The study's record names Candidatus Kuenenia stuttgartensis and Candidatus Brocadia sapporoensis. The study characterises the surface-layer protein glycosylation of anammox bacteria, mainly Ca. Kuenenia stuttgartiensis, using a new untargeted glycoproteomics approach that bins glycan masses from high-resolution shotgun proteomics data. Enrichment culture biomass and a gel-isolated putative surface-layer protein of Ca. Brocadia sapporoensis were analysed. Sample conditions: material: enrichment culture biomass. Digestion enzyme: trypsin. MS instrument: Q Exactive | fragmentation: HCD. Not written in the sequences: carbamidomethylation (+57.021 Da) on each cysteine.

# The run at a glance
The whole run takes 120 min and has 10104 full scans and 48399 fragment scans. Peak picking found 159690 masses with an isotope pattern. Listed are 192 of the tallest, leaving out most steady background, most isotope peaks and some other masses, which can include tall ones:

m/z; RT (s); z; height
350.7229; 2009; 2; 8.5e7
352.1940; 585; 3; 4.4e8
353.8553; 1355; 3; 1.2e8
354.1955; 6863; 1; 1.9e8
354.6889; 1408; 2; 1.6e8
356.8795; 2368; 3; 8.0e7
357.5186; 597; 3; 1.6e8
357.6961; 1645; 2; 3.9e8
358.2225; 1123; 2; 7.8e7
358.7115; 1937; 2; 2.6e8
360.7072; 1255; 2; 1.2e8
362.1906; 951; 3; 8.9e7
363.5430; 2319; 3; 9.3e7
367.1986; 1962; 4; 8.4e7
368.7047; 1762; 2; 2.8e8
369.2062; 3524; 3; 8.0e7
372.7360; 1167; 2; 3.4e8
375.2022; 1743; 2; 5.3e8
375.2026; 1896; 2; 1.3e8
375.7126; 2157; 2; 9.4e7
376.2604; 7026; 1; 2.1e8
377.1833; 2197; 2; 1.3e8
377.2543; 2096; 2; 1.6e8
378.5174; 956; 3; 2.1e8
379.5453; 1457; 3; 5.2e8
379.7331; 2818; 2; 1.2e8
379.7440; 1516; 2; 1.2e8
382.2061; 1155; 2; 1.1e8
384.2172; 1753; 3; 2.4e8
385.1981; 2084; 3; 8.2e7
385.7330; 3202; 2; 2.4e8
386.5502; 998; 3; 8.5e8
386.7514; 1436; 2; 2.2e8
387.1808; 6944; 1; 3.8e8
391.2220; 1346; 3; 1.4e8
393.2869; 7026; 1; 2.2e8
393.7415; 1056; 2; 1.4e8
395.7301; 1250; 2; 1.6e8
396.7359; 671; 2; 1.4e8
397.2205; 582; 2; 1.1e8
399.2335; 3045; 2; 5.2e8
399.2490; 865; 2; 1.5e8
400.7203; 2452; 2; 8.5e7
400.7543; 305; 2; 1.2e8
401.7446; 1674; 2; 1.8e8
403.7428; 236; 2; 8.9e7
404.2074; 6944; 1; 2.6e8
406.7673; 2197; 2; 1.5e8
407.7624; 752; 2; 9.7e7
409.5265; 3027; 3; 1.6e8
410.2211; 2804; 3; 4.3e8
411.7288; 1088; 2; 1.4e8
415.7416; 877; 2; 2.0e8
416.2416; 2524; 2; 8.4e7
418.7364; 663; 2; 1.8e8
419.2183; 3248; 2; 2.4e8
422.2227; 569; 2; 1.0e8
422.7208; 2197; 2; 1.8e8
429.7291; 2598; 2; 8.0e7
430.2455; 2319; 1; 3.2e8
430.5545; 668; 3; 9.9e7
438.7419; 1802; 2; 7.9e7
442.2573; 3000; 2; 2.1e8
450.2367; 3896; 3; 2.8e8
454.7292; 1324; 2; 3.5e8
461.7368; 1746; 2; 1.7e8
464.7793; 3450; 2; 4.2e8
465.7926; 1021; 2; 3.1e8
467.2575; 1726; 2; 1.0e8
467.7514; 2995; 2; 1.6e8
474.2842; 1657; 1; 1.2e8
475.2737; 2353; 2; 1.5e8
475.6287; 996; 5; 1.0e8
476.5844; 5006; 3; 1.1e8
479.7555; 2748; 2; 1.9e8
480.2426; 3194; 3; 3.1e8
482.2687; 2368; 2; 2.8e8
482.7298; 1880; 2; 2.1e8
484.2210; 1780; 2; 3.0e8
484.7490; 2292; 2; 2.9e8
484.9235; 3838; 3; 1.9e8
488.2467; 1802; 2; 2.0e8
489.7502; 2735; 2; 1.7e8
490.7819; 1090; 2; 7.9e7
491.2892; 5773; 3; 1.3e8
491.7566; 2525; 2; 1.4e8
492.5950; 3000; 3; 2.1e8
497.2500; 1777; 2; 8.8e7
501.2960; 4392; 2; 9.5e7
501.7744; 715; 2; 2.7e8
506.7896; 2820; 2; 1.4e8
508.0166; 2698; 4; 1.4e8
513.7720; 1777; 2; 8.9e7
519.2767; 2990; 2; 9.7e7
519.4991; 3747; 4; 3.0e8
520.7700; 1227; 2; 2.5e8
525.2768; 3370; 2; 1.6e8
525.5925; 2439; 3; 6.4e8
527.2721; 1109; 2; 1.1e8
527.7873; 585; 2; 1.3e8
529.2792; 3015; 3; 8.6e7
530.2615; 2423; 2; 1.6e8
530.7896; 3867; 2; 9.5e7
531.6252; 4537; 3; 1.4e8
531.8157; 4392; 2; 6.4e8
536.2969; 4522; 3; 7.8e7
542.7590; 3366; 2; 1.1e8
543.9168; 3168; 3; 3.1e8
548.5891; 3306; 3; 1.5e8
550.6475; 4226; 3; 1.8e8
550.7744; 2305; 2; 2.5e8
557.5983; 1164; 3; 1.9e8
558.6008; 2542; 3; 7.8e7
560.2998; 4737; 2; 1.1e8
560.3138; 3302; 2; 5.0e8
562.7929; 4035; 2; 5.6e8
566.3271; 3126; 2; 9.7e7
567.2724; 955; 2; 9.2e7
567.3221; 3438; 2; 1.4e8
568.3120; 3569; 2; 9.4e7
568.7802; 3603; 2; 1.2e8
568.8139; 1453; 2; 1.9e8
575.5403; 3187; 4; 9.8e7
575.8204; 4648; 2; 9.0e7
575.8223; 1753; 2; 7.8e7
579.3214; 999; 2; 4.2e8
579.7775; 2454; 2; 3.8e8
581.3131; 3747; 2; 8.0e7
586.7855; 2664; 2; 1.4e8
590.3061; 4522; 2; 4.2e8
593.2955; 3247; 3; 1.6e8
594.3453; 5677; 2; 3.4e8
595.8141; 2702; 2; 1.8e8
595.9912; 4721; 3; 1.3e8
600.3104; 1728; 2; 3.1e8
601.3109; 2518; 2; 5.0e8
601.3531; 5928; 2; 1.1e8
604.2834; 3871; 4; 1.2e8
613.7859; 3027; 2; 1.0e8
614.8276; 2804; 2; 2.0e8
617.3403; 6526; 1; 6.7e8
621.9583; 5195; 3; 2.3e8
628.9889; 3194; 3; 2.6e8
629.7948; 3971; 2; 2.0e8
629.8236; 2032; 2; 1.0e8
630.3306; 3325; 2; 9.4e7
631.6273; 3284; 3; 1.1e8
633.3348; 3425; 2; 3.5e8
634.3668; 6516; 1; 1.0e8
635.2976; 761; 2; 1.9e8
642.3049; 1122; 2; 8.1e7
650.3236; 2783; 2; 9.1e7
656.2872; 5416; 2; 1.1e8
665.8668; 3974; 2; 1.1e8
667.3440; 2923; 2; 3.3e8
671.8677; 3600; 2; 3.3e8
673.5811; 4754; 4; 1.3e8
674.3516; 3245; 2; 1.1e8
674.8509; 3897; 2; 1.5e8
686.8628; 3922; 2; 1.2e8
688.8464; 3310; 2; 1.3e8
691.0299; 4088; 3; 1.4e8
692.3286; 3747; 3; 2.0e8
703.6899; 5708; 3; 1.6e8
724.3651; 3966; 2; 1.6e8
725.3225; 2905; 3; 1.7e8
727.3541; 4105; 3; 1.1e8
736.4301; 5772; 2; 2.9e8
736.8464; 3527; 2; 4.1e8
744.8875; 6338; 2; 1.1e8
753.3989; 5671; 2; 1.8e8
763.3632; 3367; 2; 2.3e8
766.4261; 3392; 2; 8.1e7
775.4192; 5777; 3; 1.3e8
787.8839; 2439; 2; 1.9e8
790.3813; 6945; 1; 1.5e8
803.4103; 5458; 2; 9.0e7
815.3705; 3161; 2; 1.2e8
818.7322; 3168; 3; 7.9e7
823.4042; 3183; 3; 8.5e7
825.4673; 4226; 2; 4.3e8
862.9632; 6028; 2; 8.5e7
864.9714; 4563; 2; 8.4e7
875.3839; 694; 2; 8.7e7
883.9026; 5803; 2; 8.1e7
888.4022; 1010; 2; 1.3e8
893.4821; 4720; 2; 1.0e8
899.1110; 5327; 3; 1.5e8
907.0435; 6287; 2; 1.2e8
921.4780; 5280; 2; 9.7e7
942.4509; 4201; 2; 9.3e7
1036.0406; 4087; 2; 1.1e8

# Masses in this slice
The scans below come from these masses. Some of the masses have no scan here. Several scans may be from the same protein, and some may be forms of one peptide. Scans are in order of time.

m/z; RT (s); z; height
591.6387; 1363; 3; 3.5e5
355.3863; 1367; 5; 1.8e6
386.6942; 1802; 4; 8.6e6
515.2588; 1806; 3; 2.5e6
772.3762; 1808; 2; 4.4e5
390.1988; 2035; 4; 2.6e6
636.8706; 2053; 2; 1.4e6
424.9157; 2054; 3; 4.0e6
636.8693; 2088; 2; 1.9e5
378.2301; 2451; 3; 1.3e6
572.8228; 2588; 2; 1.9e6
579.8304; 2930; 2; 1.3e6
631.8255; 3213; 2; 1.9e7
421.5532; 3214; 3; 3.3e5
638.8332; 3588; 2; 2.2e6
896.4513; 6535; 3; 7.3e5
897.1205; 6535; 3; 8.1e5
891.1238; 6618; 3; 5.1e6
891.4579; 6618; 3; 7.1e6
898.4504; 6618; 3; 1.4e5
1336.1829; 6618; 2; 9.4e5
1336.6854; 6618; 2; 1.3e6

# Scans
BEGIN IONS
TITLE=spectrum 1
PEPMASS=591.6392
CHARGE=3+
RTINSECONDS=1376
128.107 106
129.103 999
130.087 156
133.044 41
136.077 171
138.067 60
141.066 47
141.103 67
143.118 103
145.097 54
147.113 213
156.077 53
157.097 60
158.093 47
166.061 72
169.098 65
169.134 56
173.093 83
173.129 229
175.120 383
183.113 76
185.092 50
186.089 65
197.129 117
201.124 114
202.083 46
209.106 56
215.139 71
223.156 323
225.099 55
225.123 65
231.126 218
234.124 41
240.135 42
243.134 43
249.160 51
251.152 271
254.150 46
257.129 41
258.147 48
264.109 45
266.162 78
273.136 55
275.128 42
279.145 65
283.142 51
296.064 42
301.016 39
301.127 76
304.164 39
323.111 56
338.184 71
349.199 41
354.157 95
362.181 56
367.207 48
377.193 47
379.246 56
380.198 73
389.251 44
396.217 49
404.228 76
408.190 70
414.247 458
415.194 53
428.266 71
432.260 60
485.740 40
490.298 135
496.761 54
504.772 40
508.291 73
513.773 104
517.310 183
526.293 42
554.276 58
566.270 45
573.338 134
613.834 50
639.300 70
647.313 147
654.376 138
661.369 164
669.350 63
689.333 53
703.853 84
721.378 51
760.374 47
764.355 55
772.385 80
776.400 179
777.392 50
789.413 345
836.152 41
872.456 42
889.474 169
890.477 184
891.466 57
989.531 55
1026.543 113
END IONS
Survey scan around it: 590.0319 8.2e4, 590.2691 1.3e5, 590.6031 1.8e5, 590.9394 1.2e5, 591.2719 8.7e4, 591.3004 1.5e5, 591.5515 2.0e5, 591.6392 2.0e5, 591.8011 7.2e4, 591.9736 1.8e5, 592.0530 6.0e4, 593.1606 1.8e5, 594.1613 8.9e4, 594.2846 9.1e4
Fragment matches: 175.120 y1 +R | 404.228 y4 +SAA | 517.310 y5 +L | 654.376 y6 +H | 396.217 y7 2+ +H | 496.761 y9 2+ +SN | 554.276 y10 2+ +D | 647.313 y11 2+ +W | 703.853 y12 2+ +L | 772.385 y13 2+ +H | 367.207 b3 +TKH | 158.093 y1-NH3 | 349.199 b3-H2O
Peptide: TKHLWDSNHHLSAAR
Reliability: 0.90

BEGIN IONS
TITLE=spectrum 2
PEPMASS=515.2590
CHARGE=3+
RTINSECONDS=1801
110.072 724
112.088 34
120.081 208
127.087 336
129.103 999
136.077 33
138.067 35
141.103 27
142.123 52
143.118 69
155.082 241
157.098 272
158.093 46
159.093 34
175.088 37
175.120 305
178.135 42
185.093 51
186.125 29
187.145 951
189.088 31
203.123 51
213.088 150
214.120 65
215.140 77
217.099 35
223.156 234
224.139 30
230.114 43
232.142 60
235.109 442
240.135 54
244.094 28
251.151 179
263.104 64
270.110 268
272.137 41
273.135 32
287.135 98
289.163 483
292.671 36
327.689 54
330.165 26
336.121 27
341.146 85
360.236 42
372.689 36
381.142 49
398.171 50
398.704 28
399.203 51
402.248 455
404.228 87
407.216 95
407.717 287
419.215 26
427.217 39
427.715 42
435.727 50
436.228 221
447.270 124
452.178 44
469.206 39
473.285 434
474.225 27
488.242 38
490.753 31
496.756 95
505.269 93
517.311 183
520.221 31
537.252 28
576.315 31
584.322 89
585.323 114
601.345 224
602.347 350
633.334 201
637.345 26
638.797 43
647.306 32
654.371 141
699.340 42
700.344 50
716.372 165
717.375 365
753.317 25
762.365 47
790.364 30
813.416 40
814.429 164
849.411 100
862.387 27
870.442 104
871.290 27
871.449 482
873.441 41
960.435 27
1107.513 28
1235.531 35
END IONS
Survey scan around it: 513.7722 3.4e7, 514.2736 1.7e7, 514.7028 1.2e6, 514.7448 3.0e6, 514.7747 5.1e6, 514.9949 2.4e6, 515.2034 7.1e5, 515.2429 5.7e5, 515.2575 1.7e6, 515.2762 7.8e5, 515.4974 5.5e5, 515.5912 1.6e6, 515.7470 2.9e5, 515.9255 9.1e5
Against scan 1, this peptide measures about 229.14 Da lighter. Recurring here: that scan's y1, y4, y5, y6, y9 2+ and y11 2+.
Fragment matches: 175.120 y1 +R | 404.228 y4 +SAA | 517.311 y5 +L | 654.371 y6 +H | 327.689 y6 2+ | 496.756 y9 2+ +SNH | 647.306 y11 2+ +WD | 251.151 b2 +HL | 158.093 y1-NH3 | 637.345 y6-NH3 | 488.242 y9-NH3 2+ | 638.797 y11-NH3 2+ | 223.156 a2 | 110.072 H immonium | 112.088 R-NH3 immonium | 159.093 W immonium
Peptide: HLWDSNHHLSAAR
Reliability: 0.99
Looks chimeric with: GVGPDQALGGR, 2+, precursor 513.77. Ions: 157.098 b2 | 214.120 b3 | 232.142 y2 | 289.163 y3 | 402.248 y4 | 473.285 y5 | 601.345 y6 | 716.372 y7 | 870.442 y9

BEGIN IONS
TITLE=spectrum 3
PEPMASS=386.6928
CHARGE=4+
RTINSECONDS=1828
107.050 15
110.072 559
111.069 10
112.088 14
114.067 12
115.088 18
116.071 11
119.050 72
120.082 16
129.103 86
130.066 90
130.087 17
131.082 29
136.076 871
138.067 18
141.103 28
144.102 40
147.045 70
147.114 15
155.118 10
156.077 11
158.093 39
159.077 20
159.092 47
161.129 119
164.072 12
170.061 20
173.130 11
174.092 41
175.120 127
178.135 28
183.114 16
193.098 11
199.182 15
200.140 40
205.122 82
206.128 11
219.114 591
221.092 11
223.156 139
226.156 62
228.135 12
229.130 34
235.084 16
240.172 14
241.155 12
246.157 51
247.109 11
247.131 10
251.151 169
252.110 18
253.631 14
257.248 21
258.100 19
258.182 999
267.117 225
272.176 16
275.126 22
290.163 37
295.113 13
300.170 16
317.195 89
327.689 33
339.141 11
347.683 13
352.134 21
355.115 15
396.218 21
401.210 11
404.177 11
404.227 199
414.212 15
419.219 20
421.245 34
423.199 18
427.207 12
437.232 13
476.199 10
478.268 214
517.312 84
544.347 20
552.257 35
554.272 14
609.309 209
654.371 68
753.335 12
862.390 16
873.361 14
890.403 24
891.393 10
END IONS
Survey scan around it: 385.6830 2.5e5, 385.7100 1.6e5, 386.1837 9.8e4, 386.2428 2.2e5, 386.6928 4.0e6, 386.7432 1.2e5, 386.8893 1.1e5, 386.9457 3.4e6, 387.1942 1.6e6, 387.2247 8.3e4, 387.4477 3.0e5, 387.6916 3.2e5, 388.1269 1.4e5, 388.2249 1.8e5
Same neutral mass as scan 2, at another charge and at about the same time. The peaks in common include scan 2's b2, y1, y4, y5, y6 and y6 2+.
Fragment matches: 175.120 y1 +R | 246.157 y2 +A | 317.195 y3 +A | 404.227 y4 +S | 517.312 y5 +L | 654.371 y6 +H | 327.689 y6 2+ | 396.218 y7 2+ +H | 554.272 y10 2+ +DSN | 251.151 b2 +HL | 437.232 b3 +W | 552.257 b4 +D | 753.335 b6 +SN | 158.093 y1-NH3 | 229.130 y2-NH3 | 300.170 y3-NH3 | 419.219 b3-H2O | 873.361 b7-NH3 | 223.156 a2 | 339.141 internal-SNH | 476.199 internal-SNHH | 110.072 H immonium | 112.088 R-NH3 immonium | 159.092 W immonium
Peptide: HLWDSNHHLSAAR
Reliability: 0.90

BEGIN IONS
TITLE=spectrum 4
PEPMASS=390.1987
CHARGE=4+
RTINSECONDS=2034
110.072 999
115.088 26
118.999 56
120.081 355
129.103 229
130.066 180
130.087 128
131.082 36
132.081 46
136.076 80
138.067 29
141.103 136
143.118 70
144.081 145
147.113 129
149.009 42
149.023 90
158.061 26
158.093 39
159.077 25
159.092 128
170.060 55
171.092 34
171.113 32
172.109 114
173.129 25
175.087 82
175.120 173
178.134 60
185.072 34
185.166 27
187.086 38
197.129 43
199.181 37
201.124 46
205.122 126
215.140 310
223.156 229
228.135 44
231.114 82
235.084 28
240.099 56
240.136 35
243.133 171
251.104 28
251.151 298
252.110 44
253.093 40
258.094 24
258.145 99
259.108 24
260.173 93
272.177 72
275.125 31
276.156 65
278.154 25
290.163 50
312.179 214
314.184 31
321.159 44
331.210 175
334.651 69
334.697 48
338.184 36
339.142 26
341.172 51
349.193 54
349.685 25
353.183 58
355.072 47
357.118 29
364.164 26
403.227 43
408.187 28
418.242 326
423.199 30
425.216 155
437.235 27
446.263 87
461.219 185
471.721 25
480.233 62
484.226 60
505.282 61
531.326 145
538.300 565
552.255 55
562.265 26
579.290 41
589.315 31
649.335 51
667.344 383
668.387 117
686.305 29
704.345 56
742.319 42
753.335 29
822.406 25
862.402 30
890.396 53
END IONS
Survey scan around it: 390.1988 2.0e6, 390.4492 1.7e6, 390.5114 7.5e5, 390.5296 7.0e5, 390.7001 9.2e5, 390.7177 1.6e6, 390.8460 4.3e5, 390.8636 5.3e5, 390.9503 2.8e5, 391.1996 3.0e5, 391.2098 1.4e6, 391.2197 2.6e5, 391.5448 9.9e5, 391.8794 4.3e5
Fragment matches: 260.173 y2 +AR(+14.02) | 331.210 y3 +A | 418.242 y4 +S | 531.326 y5 +L | 668.387 y6 +H | 334.697 y6 2+ | 403.227 y7 2+ +H | 251.151 b2 +HL | 437.235 b3 +W | 552.255 b4 +D | 753.335 b6 +SN | 890.396 b7 +H | 172.109 y1-NH3 | 314.184 y3-NH3 | 562.265 b9-NH3 2+ | 223.156 a2 | 862.402 a7 | 338.184 internal-HLS | 339.142 internal-SNH | 110.072 H immonium | 159.092 W immonium
Peptide: HLWDSNHHLSAAR(+14.02)
Reliability: 0.50

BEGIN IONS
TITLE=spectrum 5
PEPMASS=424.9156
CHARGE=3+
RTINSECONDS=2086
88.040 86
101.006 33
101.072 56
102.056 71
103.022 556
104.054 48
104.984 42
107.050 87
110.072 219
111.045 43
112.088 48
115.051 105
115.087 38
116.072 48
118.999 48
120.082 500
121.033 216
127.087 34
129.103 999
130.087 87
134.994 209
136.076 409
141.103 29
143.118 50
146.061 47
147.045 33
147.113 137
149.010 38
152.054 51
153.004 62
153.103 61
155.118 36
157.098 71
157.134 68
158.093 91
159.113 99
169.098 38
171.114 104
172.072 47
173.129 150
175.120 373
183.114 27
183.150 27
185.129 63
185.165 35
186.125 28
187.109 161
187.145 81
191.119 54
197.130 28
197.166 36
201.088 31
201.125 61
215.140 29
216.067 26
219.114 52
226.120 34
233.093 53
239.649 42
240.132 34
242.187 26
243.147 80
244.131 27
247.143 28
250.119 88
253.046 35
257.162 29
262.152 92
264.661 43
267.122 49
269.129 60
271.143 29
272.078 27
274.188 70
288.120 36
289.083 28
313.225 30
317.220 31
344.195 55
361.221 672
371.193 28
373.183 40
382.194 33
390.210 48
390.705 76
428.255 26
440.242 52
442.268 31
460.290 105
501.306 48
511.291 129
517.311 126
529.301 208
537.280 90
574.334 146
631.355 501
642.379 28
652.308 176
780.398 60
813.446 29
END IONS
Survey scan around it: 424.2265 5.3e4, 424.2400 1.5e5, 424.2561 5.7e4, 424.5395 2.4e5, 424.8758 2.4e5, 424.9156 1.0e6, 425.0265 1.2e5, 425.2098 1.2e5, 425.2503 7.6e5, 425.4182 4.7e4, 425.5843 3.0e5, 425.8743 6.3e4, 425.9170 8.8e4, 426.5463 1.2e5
Fragment matches: 175.120 y1 +R | 274.188 y2 +V | 361.221 y3 +S | 460.290 y4 +V | 517.311 y5 +G | 574.334 y6 +G | 631.355 y7 +G | 242.187 b2 +KL | 313.225 b3 +A | 442.268 b4 +E | 529.301 b5 +S | 642.379 b6 +I | 813.446 b9 +GGG | 158.093 y1-NH3 | 257.162 y2-NH3 | 344.195 y3-NH3 | 511.291 b5-H2O | 501.306 a5 | 172.072 internal-GGG | 226.120 internal-GVS-H2O | 244.131 internal-GVS | 271.143 internal-GGGV | 288.120 internal-AES | 102.056 E immonium | 112.088 R-NH3 immonium
Peptide: KLAESIGGGVSVR
Reliability: 0.99

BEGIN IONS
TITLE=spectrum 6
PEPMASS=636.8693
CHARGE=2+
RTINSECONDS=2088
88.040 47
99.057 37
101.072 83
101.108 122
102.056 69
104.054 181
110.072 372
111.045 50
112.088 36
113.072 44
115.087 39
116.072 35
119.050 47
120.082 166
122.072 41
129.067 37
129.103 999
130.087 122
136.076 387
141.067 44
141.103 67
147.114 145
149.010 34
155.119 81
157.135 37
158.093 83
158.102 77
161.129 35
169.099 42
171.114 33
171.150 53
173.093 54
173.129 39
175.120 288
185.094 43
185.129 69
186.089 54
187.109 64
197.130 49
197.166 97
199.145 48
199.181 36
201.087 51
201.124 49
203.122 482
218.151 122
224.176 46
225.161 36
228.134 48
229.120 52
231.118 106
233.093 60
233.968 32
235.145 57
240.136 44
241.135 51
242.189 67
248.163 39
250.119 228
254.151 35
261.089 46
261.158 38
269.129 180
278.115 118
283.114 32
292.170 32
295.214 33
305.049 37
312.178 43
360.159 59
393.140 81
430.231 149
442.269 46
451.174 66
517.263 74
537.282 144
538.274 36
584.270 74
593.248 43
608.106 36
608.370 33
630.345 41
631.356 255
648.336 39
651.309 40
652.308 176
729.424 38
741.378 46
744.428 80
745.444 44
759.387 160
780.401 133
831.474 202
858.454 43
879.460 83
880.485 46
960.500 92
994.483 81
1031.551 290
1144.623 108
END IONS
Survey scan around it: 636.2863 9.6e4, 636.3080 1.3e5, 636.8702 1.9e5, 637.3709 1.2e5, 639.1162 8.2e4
The same neutral mass as scan 5, in a different charge state and at about the same time. Recurring here: that scan's b2, b4, y1 and y7.
Fragment matches: 175.120 y1 +R | 631.356 y7 | 831.474 y9 +SI | 1031.551 y11 +AE | 1144.623 y12 +L | 242.189 b2 +KL | 442.269 b4 +AE | 158.093 y1-NH3 | 224.176 b2-H2O | 225.161 b2-NH3 | 295.214 b3-H2O | 101.108 a1 | 102.056 E immonium | 112.088 R-NH3 immonium
Peptide: KLAESIGGGVSVR
Reliability: 0.99

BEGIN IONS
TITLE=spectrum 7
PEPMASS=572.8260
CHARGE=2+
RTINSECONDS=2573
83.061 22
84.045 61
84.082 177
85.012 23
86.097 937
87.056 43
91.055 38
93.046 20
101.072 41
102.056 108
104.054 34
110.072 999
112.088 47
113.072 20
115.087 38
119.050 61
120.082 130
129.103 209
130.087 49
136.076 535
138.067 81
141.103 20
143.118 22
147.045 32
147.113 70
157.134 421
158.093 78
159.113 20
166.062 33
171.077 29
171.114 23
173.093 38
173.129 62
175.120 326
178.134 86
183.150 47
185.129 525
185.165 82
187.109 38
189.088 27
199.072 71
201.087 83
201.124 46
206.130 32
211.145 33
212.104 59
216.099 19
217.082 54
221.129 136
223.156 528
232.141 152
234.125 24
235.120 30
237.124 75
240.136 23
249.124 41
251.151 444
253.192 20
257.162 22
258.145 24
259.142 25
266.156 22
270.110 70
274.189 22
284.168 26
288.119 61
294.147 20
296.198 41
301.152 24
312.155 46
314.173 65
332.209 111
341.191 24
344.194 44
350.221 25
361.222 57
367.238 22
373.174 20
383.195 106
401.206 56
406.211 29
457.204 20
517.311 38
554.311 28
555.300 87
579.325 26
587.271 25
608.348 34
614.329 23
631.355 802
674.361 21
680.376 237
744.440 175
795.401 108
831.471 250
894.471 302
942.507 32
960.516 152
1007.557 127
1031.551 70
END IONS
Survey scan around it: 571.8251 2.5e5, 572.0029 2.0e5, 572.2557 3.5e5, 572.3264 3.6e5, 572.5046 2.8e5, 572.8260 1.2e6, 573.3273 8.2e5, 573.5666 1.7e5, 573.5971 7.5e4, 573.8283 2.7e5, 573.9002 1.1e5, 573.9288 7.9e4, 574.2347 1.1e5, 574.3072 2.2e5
Compared with scan 6, the neutral mass is about 128.09 Da lighter. The peaks in common include scan 6's y1, y7, y9 and y11. Moved by the same mass: scan 6's b4 to 314.173 (b3 here).
Fragment matches: 175.120 y1 +R | 274.189 y2 +V | 361.222 y3 +S | 517.311 y5 +GV | 631.355 y7 +GG | 744.440 y8 +I | 831.471 y9 +S | 960.516 y10 +E | 1031.551 y11 +A | 185.129 b2 +LA | 314.173 b3 +E | 401.206 b4 +S | 158.093 y1-NH3 | 257.162 y2-NH3 | 344.194 y3-NH3 | 614.329 y7-NH3 | 942.507 y10-H2O | 383.195 b4-H2O | 157.134 a2 | 240.136 internal-SIG-H2O | 258.145 internal-SIG | 270.110 internal-AES-H2O | 288.119 internal-AES | 301.152 internal-GGVS | 84.045 E-H2O immonium | 86.097 L/I immonium | 102.056 E immonium | 112.088 R-NH3 immonium
Peptide: LAESIGGGVSVR
Reliability: 0.90

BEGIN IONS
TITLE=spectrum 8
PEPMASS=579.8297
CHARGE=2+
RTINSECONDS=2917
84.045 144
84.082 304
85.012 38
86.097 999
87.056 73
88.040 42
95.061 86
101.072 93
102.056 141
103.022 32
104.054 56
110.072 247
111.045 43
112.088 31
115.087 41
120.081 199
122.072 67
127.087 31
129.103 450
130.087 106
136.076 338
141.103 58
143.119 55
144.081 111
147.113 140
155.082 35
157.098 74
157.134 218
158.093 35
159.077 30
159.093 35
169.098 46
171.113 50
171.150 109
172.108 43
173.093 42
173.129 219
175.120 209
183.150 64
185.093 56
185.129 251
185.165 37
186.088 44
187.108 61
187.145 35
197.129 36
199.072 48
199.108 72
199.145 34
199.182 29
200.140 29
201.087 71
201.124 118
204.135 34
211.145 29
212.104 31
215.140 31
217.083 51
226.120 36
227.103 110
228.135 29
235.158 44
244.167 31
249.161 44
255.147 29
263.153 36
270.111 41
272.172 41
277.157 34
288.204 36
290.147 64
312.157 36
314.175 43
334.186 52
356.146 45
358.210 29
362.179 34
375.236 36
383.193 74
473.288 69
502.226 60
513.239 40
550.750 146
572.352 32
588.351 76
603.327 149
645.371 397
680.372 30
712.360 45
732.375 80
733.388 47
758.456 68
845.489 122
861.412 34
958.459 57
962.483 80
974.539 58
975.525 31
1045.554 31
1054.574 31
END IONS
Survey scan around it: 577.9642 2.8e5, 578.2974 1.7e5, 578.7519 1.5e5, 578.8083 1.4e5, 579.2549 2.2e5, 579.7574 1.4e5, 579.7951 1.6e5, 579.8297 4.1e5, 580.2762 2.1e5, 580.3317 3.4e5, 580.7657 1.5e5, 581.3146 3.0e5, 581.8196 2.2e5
Fragment matches: 288.204 y2 +VR(+14.02) | 375.236 y3 +S | 588.351 y6 +GGV | 645.371 y7 +G | 758.456 y8 +I | 845.489 y9 +S | 974.539 y10 +E | 185.129 b2 +LA | 314.175 b3 +E | 172.108 y1-NH3 | 358.210 y3-NH3 | 383.193 b4-H2O | 157.134 a2 | 228.135 internal-IGG | 84.045 E-H2O immonium | 86.097 L/I immonium | 102.056 E immonium
Peptide: LAESIGGGVSVR(+14.02)
Reliability: 0.30

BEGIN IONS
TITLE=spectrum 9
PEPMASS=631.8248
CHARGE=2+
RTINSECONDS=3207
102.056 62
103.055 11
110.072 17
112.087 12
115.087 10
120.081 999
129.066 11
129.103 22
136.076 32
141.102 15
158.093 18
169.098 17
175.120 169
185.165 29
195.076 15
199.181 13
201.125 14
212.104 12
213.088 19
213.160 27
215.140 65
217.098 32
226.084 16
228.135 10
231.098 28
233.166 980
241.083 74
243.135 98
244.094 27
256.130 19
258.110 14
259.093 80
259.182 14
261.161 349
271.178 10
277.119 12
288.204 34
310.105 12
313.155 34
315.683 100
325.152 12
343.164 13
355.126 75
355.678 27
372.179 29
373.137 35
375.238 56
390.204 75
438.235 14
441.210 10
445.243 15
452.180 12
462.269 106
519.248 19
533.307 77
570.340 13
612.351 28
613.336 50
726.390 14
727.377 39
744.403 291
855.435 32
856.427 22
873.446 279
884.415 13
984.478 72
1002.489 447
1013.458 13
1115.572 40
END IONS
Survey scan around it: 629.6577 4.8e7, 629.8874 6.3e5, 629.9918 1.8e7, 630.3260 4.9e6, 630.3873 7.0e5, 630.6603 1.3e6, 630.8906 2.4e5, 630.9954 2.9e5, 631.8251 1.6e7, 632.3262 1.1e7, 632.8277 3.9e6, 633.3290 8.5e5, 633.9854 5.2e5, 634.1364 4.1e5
Fragment matches: 175.120 y1 +R | 288.204 y2 +L | 375.238 y3 +S | 462.269 y4 +S | 533.307 y5 +A | 315.683 y6 2+ +P | 744.403 y7 +N | 873.446 y8 +E | 1002.489 y9 +E | 1115.572 y10 +L | 261.161 b2 +FL | 390.204 b3 +E | 519.248 b4 +E | 158.093 y1-NH3 | 271.178 y2-NH3 | 445.243 y4-NH3 | 612.351 y6-H2O | 613.336 y6-NH3 | 726.390 y7-H2O | 727.377 y7-NH3 | 855.435 y8-H2O | 856.427 y8-NH3 | 984.478 y9-H2O | 233.166 a2 | 141.102 internal-PA-CO | 169.098 internal-PA | 201.125 internal-SL | 212.104 internal-NP | 215.140 internal-LE-CO | 226.084 internal-EN-H2O | 231.098 internal-EE-CO | 241.083 internal-EE-H2O | 243.135 internal-LE | 244.094 internal-EN | 256.130 internal-PAS | 259.093 internal-EE | 343.164 internal-PASS | 355.126 internal-EEN-H2O | 372.179 internal-LEE | 373.137 internal-EEN | 102.056 E immonium | 112.087 R-NH3 immonium | 120.081 F immonium
Peptide: FLEENPASSLR
Reliability: 0.99

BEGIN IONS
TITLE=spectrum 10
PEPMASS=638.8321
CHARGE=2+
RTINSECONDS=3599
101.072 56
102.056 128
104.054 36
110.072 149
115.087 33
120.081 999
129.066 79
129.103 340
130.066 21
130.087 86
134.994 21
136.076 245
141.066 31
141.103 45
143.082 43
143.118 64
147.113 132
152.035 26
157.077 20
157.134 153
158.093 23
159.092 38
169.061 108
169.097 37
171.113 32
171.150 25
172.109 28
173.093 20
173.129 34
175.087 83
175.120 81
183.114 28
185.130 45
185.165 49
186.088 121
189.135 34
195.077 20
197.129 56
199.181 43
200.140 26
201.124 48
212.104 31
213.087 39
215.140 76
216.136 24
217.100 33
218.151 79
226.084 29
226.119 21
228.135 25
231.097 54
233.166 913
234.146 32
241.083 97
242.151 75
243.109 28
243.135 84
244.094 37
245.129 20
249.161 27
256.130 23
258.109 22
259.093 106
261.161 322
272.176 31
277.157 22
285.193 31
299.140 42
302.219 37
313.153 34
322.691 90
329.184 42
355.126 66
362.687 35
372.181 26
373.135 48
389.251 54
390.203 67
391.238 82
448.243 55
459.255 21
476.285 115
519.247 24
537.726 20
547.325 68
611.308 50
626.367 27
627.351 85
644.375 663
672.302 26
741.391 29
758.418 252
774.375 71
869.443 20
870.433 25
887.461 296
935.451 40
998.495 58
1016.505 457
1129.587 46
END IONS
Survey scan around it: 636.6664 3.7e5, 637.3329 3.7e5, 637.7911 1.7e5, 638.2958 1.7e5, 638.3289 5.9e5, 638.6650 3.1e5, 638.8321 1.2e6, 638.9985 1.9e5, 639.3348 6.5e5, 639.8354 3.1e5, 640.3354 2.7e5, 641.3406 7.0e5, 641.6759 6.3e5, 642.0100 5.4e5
Compared with scan 9, the neutral mass is about 14.01 Da heavier. Shared peaks include scan 9's b2, b3 and b4. Shifted by that mass: scan 9's y1 to 189.135, y2 to 302.219, y3 to 389.251, y4 to 476.285, y5 to 547.325.
Fragment matches: 189.135 y1 +R(+14.02) | 302.219 y2 +L | 389.251 y3 +S | 476.285 y4 +S | 547.325 y5 +A | 644.375 y6 +P | 322.691 y6 2+ | 758.418 y7 +N | 887.461 y8 +E | 1016.505 y9 +E | 1129.587 y10 +L | 261.161 b2 +FL | 390.203 b3 +E | 519.247 b4 +E | 172.109 y1-NH3 | 285.193 y2-NH3 | 459.255 y4-NH3 | 626.367 y6-H2O | 627.351 y6-NH3 | 741.391 y7-NH3 | 869.443 y8-H2O | 870.433 y8-NH3 | 998.495 y9-H2O | 233.166 a2 | 141.103 internal-PA-CO | 169.097 internal-PA | 173.129 internal-SL-CO | 183.114 internal-SL-H2O | 201.124 internal-SL | 212.104 internal-NP | 215.140 internal-LE-CO | 226.084 internal-EN-H2O | 231.097 internal-EE-CO | 241.083 internal-EE-H2O | 243.135 internal-LE | 244.094 internal-EN | 256.130 internal-PAS | 259.093 internal-EE | 355.126 internal-EEN-H2O | 372.181 internal-LEE | 373.135 internal-EEN | 102.056 E immonium | 120.081 F immonium
Peptide: FLEENPASSLR(+14.02)
Reliability: 0.85

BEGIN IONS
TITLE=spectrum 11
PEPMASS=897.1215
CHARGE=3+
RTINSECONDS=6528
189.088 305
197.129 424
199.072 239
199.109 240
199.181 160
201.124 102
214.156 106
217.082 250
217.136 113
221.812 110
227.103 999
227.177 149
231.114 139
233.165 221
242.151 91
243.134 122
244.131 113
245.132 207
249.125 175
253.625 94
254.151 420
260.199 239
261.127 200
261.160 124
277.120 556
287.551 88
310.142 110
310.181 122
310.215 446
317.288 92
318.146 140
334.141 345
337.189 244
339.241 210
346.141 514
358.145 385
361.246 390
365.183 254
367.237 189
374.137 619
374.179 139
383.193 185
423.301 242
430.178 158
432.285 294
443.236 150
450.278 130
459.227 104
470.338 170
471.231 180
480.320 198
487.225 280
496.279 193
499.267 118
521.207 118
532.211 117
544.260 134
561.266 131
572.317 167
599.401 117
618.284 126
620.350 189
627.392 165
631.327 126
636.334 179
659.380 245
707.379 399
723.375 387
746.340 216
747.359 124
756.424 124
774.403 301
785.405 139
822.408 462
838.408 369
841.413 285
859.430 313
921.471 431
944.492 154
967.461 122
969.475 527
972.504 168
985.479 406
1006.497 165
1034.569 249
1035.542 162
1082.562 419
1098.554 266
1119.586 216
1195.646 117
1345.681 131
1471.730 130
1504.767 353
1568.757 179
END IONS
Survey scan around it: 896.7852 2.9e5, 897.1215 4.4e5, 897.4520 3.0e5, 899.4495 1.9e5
Fragment matches: 260.199 y2 +IK | 361.246 y3 +T | 432.285 y4 +A | 620.350 y6 +GM | 707.379 y7 +S | 822.408 y8 +D | 969.475 y9 +F | 1082.562 y10 +L | 1195.646 y11 +I | 1471.730 y13 +EM(+15.99) | 1568.757 y14 +P | 217.082 b2 +DT | 746.340 b7 | 859.430 b8 +I | 972.504 b9 +L | 1119.586 b10 +F | 1345.681 b12 +PE | 199.072 b2-H2O | 346.141 b3-H2O | 532.211 b5-H2O | 841.413 b8-H2O | 189.088 a2 | 254.151 internal-GPV | 310.215 internal-PVI | 334.141 internal-FEG | 367.237 internal-GPVI | 374.137 internal-PEM(+15.99) | 383.193 internal-EGPV | 423.301 internal-PVIL | 487.225 internal-PEM(+15.99)I | 521.207 internal-FPEM(+15.99)
Peptide: DTFEGPVILFPEM(+15.99)ILFDSGMATIK via the M+2 peak
Reliability: 0.98

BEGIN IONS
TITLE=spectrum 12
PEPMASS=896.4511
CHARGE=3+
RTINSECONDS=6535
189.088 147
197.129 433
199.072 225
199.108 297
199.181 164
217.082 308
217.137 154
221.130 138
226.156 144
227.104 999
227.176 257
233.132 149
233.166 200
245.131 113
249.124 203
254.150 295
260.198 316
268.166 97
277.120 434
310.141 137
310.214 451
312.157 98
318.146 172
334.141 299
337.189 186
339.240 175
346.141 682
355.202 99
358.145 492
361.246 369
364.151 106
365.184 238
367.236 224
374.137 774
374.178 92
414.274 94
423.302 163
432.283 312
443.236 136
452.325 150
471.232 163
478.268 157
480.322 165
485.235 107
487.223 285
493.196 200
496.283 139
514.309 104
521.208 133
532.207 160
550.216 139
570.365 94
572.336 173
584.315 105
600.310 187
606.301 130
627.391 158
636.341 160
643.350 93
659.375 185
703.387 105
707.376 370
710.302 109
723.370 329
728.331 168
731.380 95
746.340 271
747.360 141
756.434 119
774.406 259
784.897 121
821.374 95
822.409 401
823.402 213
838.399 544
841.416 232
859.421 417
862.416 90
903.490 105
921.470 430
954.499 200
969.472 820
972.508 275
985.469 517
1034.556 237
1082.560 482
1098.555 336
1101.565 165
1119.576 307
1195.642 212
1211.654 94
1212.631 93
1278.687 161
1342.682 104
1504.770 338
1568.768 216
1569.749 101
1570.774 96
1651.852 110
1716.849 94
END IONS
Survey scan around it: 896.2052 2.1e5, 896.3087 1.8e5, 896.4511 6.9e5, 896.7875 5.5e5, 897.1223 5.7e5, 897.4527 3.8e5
Fragment matches: 260.198 y2 +IK | 361.246 y3 +T | 432.283 y4 +A | 636.341 y6 +GM(+15.99) | 723.370 y7 +S | 838.399 y8 +D | 985.469 y9 +F | 1098.555 y10 +L | 1342.682 y12 +MI | 1568.768 y14 +PE | 784.897 y14 2+ | 217.082 b2 +DT | 364.151 b3 +F | 493.196 b4 +E | 550.216 b5 +G | 746.340 b7 +PV | 859.421 b8 +I | 972.508 b9 +L | 1119.576 b10 +F | 414.274 y4-H2O | 659.375 y7-CH4SO | 774.406 y8-CH4SO | 821.374 y8-NH3 | 921.470 y9-CH4SO | 1034.556 y10-CH4SO | 1278.687 y12-CH4SO | 1504.770 y14-CH4SO | 1651.852 y15-CH4SO | 199.072 b2-H2O | 346.141 b3-H2O | 532.207 b5-H2O | 728.331 b7-H2O | 841.416 b8-H2O | 954.499 b9-H2O | 1101.565 b10-H2O | 189.088 a2 | 254.150 internal-GPV | 310.214 internal-PVI | 334.141 internal-FEG | 358.145 internal-PEM | 367.236 internal-GPVI | 374.178 internal-EMI | 471.232 internal-PEMI | 570.365 internal-PVILF | 584.315 internal-PEMIL | 731.380 internal-PEMILF
Peptide: DTFEGPVILFPEMILFDSGM(+15.99)ATIK
Reliability: 0.55
Other contenders: DTFEGPVILFPEM(+15.99)ILFDSGMATIK 0.45
Too few site-determining ions to place the modification firmly.

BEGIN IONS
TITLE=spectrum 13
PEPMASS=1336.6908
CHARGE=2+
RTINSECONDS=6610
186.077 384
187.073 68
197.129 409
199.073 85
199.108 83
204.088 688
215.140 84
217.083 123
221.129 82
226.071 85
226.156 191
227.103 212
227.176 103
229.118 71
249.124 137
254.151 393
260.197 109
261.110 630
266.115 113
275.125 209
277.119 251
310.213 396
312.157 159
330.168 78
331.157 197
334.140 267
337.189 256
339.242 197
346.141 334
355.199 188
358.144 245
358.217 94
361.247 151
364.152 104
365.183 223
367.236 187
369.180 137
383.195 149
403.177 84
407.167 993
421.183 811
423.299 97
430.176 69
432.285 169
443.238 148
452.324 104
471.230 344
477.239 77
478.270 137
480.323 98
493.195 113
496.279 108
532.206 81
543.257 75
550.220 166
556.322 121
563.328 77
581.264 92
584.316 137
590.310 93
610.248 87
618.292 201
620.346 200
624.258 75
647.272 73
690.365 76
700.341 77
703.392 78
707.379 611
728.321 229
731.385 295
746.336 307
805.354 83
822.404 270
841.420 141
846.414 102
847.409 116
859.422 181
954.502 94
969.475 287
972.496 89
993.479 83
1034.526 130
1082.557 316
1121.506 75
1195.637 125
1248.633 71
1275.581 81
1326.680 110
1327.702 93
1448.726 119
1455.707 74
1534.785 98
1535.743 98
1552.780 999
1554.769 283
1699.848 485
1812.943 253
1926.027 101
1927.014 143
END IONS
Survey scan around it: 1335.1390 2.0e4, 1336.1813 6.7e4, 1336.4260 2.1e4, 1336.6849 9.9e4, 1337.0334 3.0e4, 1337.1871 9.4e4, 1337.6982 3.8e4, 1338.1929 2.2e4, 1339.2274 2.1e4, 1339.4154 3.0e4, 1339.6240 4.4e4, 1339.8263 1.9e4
Fragment matches: 260.197 y2 +IK | 361.247 y3 +T | 432.285 y4 +A | 563.328 y5 +M | 620.346 y6 +G | 707.379 y7 +S | 822.404 y8 +D | 969.475 y9 +F | 1082.557 y10 +L | 1195.637 y11 +I | 1326.680 y12 +M | 1455.707 y13 +E | 1552.780 y14 +P | 1699.848 y15 +F | 1812.943 y16 +L | 1926.027 y17 +I | 217.083 b2 +DT | 364.152 b3 +F | 493.195 b4 +E | 550.220 b5 +G | 647.272 b6 +P | 746.336 b7 +V | 859.422 b8 +I | 972.496 b9 +L | 1534.785 y14-H2O | 1535.743 y14-NH3 | 199.073 b2-H2O | 346.141 b3-H2O | 532.206 b5-H2O | 728.321 b7-H2O | 841.420 b8-H2O | 954.502 b9-H2O | 254.151 internal-GPV | 310.213 internal-PVI | 334.140 internal-FEG | 358.144 internal-PEM | 358.217 internal-LFP | 367.236 internal-GPVI | 383.195 internal-EGPV | 423.299 internal-PVIL | 471.230 internal-PEMI | 584.316 internal-PEMIL | 731.385 internal-PEMILF | 1927.014 y17 M+1
Peptide: DTFEGPVILFPEMILFDSGMATIK via the M+1 peak
Reliability: 0.90

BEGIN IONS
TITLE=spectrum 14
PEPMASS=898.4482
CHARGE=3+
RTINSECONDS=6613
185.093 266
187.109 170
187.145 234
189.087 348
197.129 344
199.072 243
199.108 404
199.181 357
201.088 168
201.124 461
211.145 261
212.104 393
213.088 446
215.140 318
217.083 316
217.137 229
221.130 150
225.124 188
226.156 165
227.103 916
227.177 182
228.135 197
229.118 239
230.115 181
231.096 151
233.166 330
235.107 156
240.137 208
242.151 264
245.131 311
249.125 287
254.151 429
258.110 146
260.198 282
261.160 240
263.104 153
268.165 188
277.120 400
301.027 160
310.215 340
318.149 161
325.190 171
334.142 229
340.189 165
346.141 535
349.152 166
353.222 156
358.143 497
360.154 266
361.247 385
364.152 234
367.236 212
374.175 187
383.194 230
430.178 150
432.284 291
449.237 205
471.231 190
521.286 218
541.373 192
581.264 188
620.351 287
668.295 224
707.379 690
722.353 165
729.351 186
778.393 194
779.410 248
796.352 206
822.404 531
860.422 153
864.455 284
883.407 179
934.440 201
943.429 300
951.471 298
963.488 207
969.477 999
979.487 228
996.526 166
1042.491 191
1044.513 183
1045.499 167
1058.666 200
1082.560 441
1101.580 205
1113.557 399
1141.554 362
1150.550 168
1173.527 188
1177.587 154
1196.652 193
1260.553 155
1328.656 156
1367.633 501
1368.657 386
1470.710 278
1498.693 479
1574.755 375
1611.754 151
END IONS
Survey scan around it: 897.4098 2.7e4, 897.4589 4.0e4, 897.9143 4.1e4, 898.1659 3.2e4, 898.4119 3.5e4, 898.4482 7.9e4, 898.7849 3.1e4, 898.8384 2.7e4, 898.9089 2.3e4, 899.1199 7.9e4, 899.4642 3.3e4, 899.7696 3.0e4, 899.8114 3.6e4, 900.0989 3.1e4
Fragment matches: 260.198 y2 +IK | 361.247 y3 +T | 432.284 y4 +A | 620.351 y6 +GM | 707.379 y7 +S | 822.404 y8 +D | 969.477 y9 +F | 1082.560 y10 +L | 1574.755 y14 | 217.083 b2 +DT | 364.152 b3 +F | 1498.693 b13 | 951.471 y9-H2O | 199.072 b2-H2O | 346.141 b3-H2O | 189.087 a2 | 1470.710 a13 | 254.151 internal-GPV | 310.215 internal-PVI | 334.142 internal-FEG | 367.236 internal-GPVI | 383.194 internal-EGPV
Peptide: DTFEGPVILFPEMILFDSGMATIK plus a sodium ion in place of a proton (+21.982 Da), site not determined
Reliability: 0.90

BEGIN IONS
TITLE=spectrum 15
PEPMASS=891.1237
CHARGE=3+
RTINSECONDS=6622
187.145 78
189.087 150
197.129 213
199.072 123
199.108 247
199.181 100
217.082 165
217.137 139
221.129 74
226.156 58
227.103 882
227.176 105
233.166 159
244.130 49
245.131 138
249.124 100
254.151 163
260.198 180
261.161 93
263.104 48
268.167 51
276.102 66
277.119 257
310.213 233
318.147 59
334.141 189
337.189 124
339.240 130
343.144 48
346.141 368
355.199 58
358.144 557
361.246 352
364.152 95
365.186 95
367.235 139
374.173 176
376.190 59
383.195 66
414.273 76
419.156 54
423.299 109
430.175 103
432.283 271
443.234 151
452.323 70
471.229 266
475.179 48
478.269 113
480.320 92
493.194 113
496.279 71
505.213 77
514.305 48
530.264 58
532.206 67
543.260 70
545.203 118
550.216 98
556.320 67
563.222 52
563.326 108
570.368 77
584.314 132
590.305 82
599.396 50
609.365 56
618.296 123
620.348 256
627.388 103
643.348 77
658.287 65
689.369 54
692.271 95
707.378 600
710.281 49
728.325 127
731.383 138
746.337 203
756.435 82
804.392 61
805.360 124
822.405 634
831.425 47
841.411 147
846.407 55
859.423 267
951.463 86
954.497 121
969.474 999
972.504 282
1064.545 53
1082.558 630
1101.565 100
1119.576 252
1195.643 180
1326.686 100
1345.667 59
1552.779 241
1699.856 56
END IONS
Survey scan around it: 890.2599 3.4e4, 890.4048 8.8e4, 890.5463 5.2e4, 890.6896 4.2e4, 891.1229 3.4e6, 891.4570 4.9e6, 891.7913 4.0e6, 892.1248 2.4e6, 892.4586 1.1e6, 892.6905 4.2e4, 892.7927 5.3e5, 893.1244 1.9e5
Compared with scan 14, this peptide measures about 21.97 Da lighter. Recurring here: scan 14's y2, y3, y4, y6, y7, y8, y9 and y10. Shifted by that mass: that scan's y14 to 1552.779.
Fragment matches: 260.198 y2 +IK | 361.246 y3 +T | 432.283 y4 +A | 563.326 y5 +M | 620.348 y6 +G | 707.378 y7 +S | 822.405 y8 +D | 969.474 y9 +F | 1082.558 y10 +L | 1195.643 y11 +I | 1326.686 y12 +M | 1552.779 y14 +PE | 1699.856 y15 +F | 217.082 b2 +DT | 364.152 b3 +F | 493.194 b4 +E | 550.216 b5 +G | 746.337 b7 +PV | 859.423 b8 +I | 972.504 b9 +L | 1119.576 b10 +F | 1345.667 b12 +PE | 414.273 y4-H2O | 689.369 y7-H2O | 804.392 y8-H2O | 951.463 y9-H2O | 1064.545 y10-H2O | 199.072 b2-H2O | 346.141 b3-H2O | 475.179 b4-H2O | 532.206 b5-H2O | 728.325 b7-H2O | 841.411 b8-H2O | 954.497 b9-H2O | 1101.565 b10-H2O | 189.087 a2 | 831.425 a8 | 197.129 internal-PV | 199.108 internal-PE-CO | 199.181 internal-IL-CO | 221.129 internal-TF-CO | 227.103 internal-PE | 227.176 internal-IL | 233.166 internal-LF-CO | 245.131 internal-FP | 249.124 internal-TF | 254.151 internal-GPV | 261.161 internal-LF | 263.104 internal-FD | 276.102 internal-SGM | 277.119 internal-FE | 310.213 internal-PVI | 334.141 internal-FEG | 358.144 internal-PEM | 367.235 internal-GPVI | 374.173 internal-FPE | 376.190 internal-LFD | 383.195 internal-EGPV | 423.299 internal-PVIL | 471.229 internal-PEMI | 505.213 internal-FPEM | 570.368 internal-PVILF | 584.314 internal-PEMIL | 731.383 internal-PEMILF
Peptide: DTFEGPVILFPEMILFDSGMATIK
Reliability: 0.99

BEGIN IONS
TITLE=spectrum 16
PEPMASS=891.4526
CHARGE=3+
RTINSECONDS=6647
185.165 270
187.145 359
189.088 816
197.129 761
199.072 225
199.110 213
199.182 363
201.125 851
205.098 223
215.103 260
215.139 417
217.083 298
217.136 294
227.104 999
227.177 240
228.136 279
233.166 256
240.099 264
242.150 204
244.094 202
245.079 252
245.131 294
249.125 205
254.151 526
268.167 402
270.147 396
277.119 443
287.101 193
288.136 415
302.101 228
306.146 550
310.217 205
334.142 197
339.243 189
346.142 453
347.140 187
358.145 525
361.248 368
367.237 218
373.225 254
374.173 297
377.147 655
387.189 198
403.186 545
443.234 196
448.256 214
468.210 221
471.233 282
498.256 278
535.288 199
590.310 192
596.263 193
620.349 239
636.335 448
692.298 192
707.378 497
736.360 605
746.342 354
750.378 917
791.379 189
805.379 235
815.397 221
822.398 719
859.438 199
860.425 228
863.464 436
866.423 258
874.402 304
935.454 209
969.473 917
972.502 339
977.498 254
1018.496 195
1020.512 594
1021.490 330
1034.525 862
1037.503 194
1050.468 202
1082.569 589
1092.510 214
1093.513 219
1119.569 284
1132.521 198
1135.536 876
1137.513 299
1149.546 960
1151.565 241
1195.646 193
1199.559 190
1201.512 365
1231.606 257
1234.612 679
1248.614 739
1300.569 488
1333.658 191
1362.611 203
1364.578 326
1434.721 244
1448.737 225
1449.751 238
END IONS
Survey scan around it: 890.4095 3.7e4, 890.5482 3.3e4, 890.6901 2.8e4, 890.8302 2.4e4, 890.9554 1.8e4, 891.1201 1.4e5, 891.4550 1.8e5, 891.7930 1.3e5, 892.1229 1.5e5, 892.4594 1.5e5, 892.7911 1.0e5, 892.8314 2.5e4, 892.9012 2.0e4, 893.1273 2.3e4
Fragment matches: 361.248 y3 +TIK | 620.349 y6 +GMA | 707.378 y7 +S | 822.398 y8 +D | 969.473 y9 +F | 1082.569 y10 +L | 1195.646 y11 +I | 217.083 b2 +DT | 746.342 b7 | 859.438 b8 +I | 972.502 b9 +L | 1119.569 b10 +F | 805.379 y8-NH3 | 403.186 y8-NH3 2+ | 199.072 b2-H2O | 346.142 b3-H2O | 189.088 a2
Peptide: DTFEGPVILFPEMILFDSGMATIK via the M+1 peak
Reliability: 0.90

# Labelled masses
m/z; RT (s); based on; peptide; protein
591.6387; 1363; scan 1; TKHLWDSNHHLSAAR; MotB
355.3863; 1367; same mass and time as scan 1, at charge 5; TKHLWDSNHHLSAAR; MotB
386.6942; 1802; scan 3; HLWDSNHHLSAAR; MotB
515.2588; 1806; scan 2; HLWDSNHHLSAAR; MotB
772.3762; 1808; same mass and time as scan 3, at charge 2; HLWDSNHHLSAAR; MotB
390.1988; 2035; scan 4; HLWDSNHHLSAAR(+14.02) (only a guess); MotB, if the peptide is right
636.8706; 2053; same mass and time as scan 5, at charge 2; KLAESIGGGVSVR; MotB
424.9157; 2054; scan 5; KLAESIGGGVSVR; MotB
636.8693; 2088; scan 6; KLAESIGGGVSVR; MotB
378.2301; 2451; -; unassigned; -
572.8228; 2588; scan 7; LAESIGGGVSVR; MotB
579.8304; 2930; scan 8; LAESIGGGVSVR(+14.02) (only a guess); MotB, if the peptide is right
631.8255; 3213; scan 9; FLEENPASSLR; MotB
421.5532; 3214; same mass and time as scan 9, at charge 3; FLEENPASSLR; MotB
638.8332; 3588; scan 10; FLEENPASSLR(+14.02); MotB
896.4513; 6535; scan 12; DTFEGPVILFPEMILFDSGM(+15.99)ATIK (site uncertain); MotB
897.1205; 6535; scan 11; DTFEGPVILFPEM(+15.99)ILFDSGMATIK via the M+2 peak; MotB
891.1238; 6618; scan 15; DTFEGPVILFPEMILFDSGMATIK; MotB
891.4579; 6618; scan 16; DTFEGPVILFPEMILFDSGMATIK via the M+1 peak; MotB
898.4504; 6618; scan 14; DTFEGPVILFPEMILFDSGMATIK and a sodium ion in place of a proton (+21.982 Da), position not fixed by the fragments; MotB
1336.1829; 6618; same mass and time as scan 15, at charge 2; DTFEGPVILFPEMILFDSGMATIK; MotB
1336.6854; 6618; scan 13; DTFEGPVILFPEMILFDSGMATIK via the M+1 peak; MotB

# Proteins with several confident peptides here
- Scans 1, 2, 3, 5, 6, 7, 9, 10, 11, 12, 13, 14, 15 and 16: 6 peptides of Flagellar motor rotation protein MotB (MotB, Q1PZJ0, Kuenenia stuttgartiensis). These scans cover residues 72-108, 121-131 and 144-158 of its 223 residues. Scans 4 and 8 may belong here too.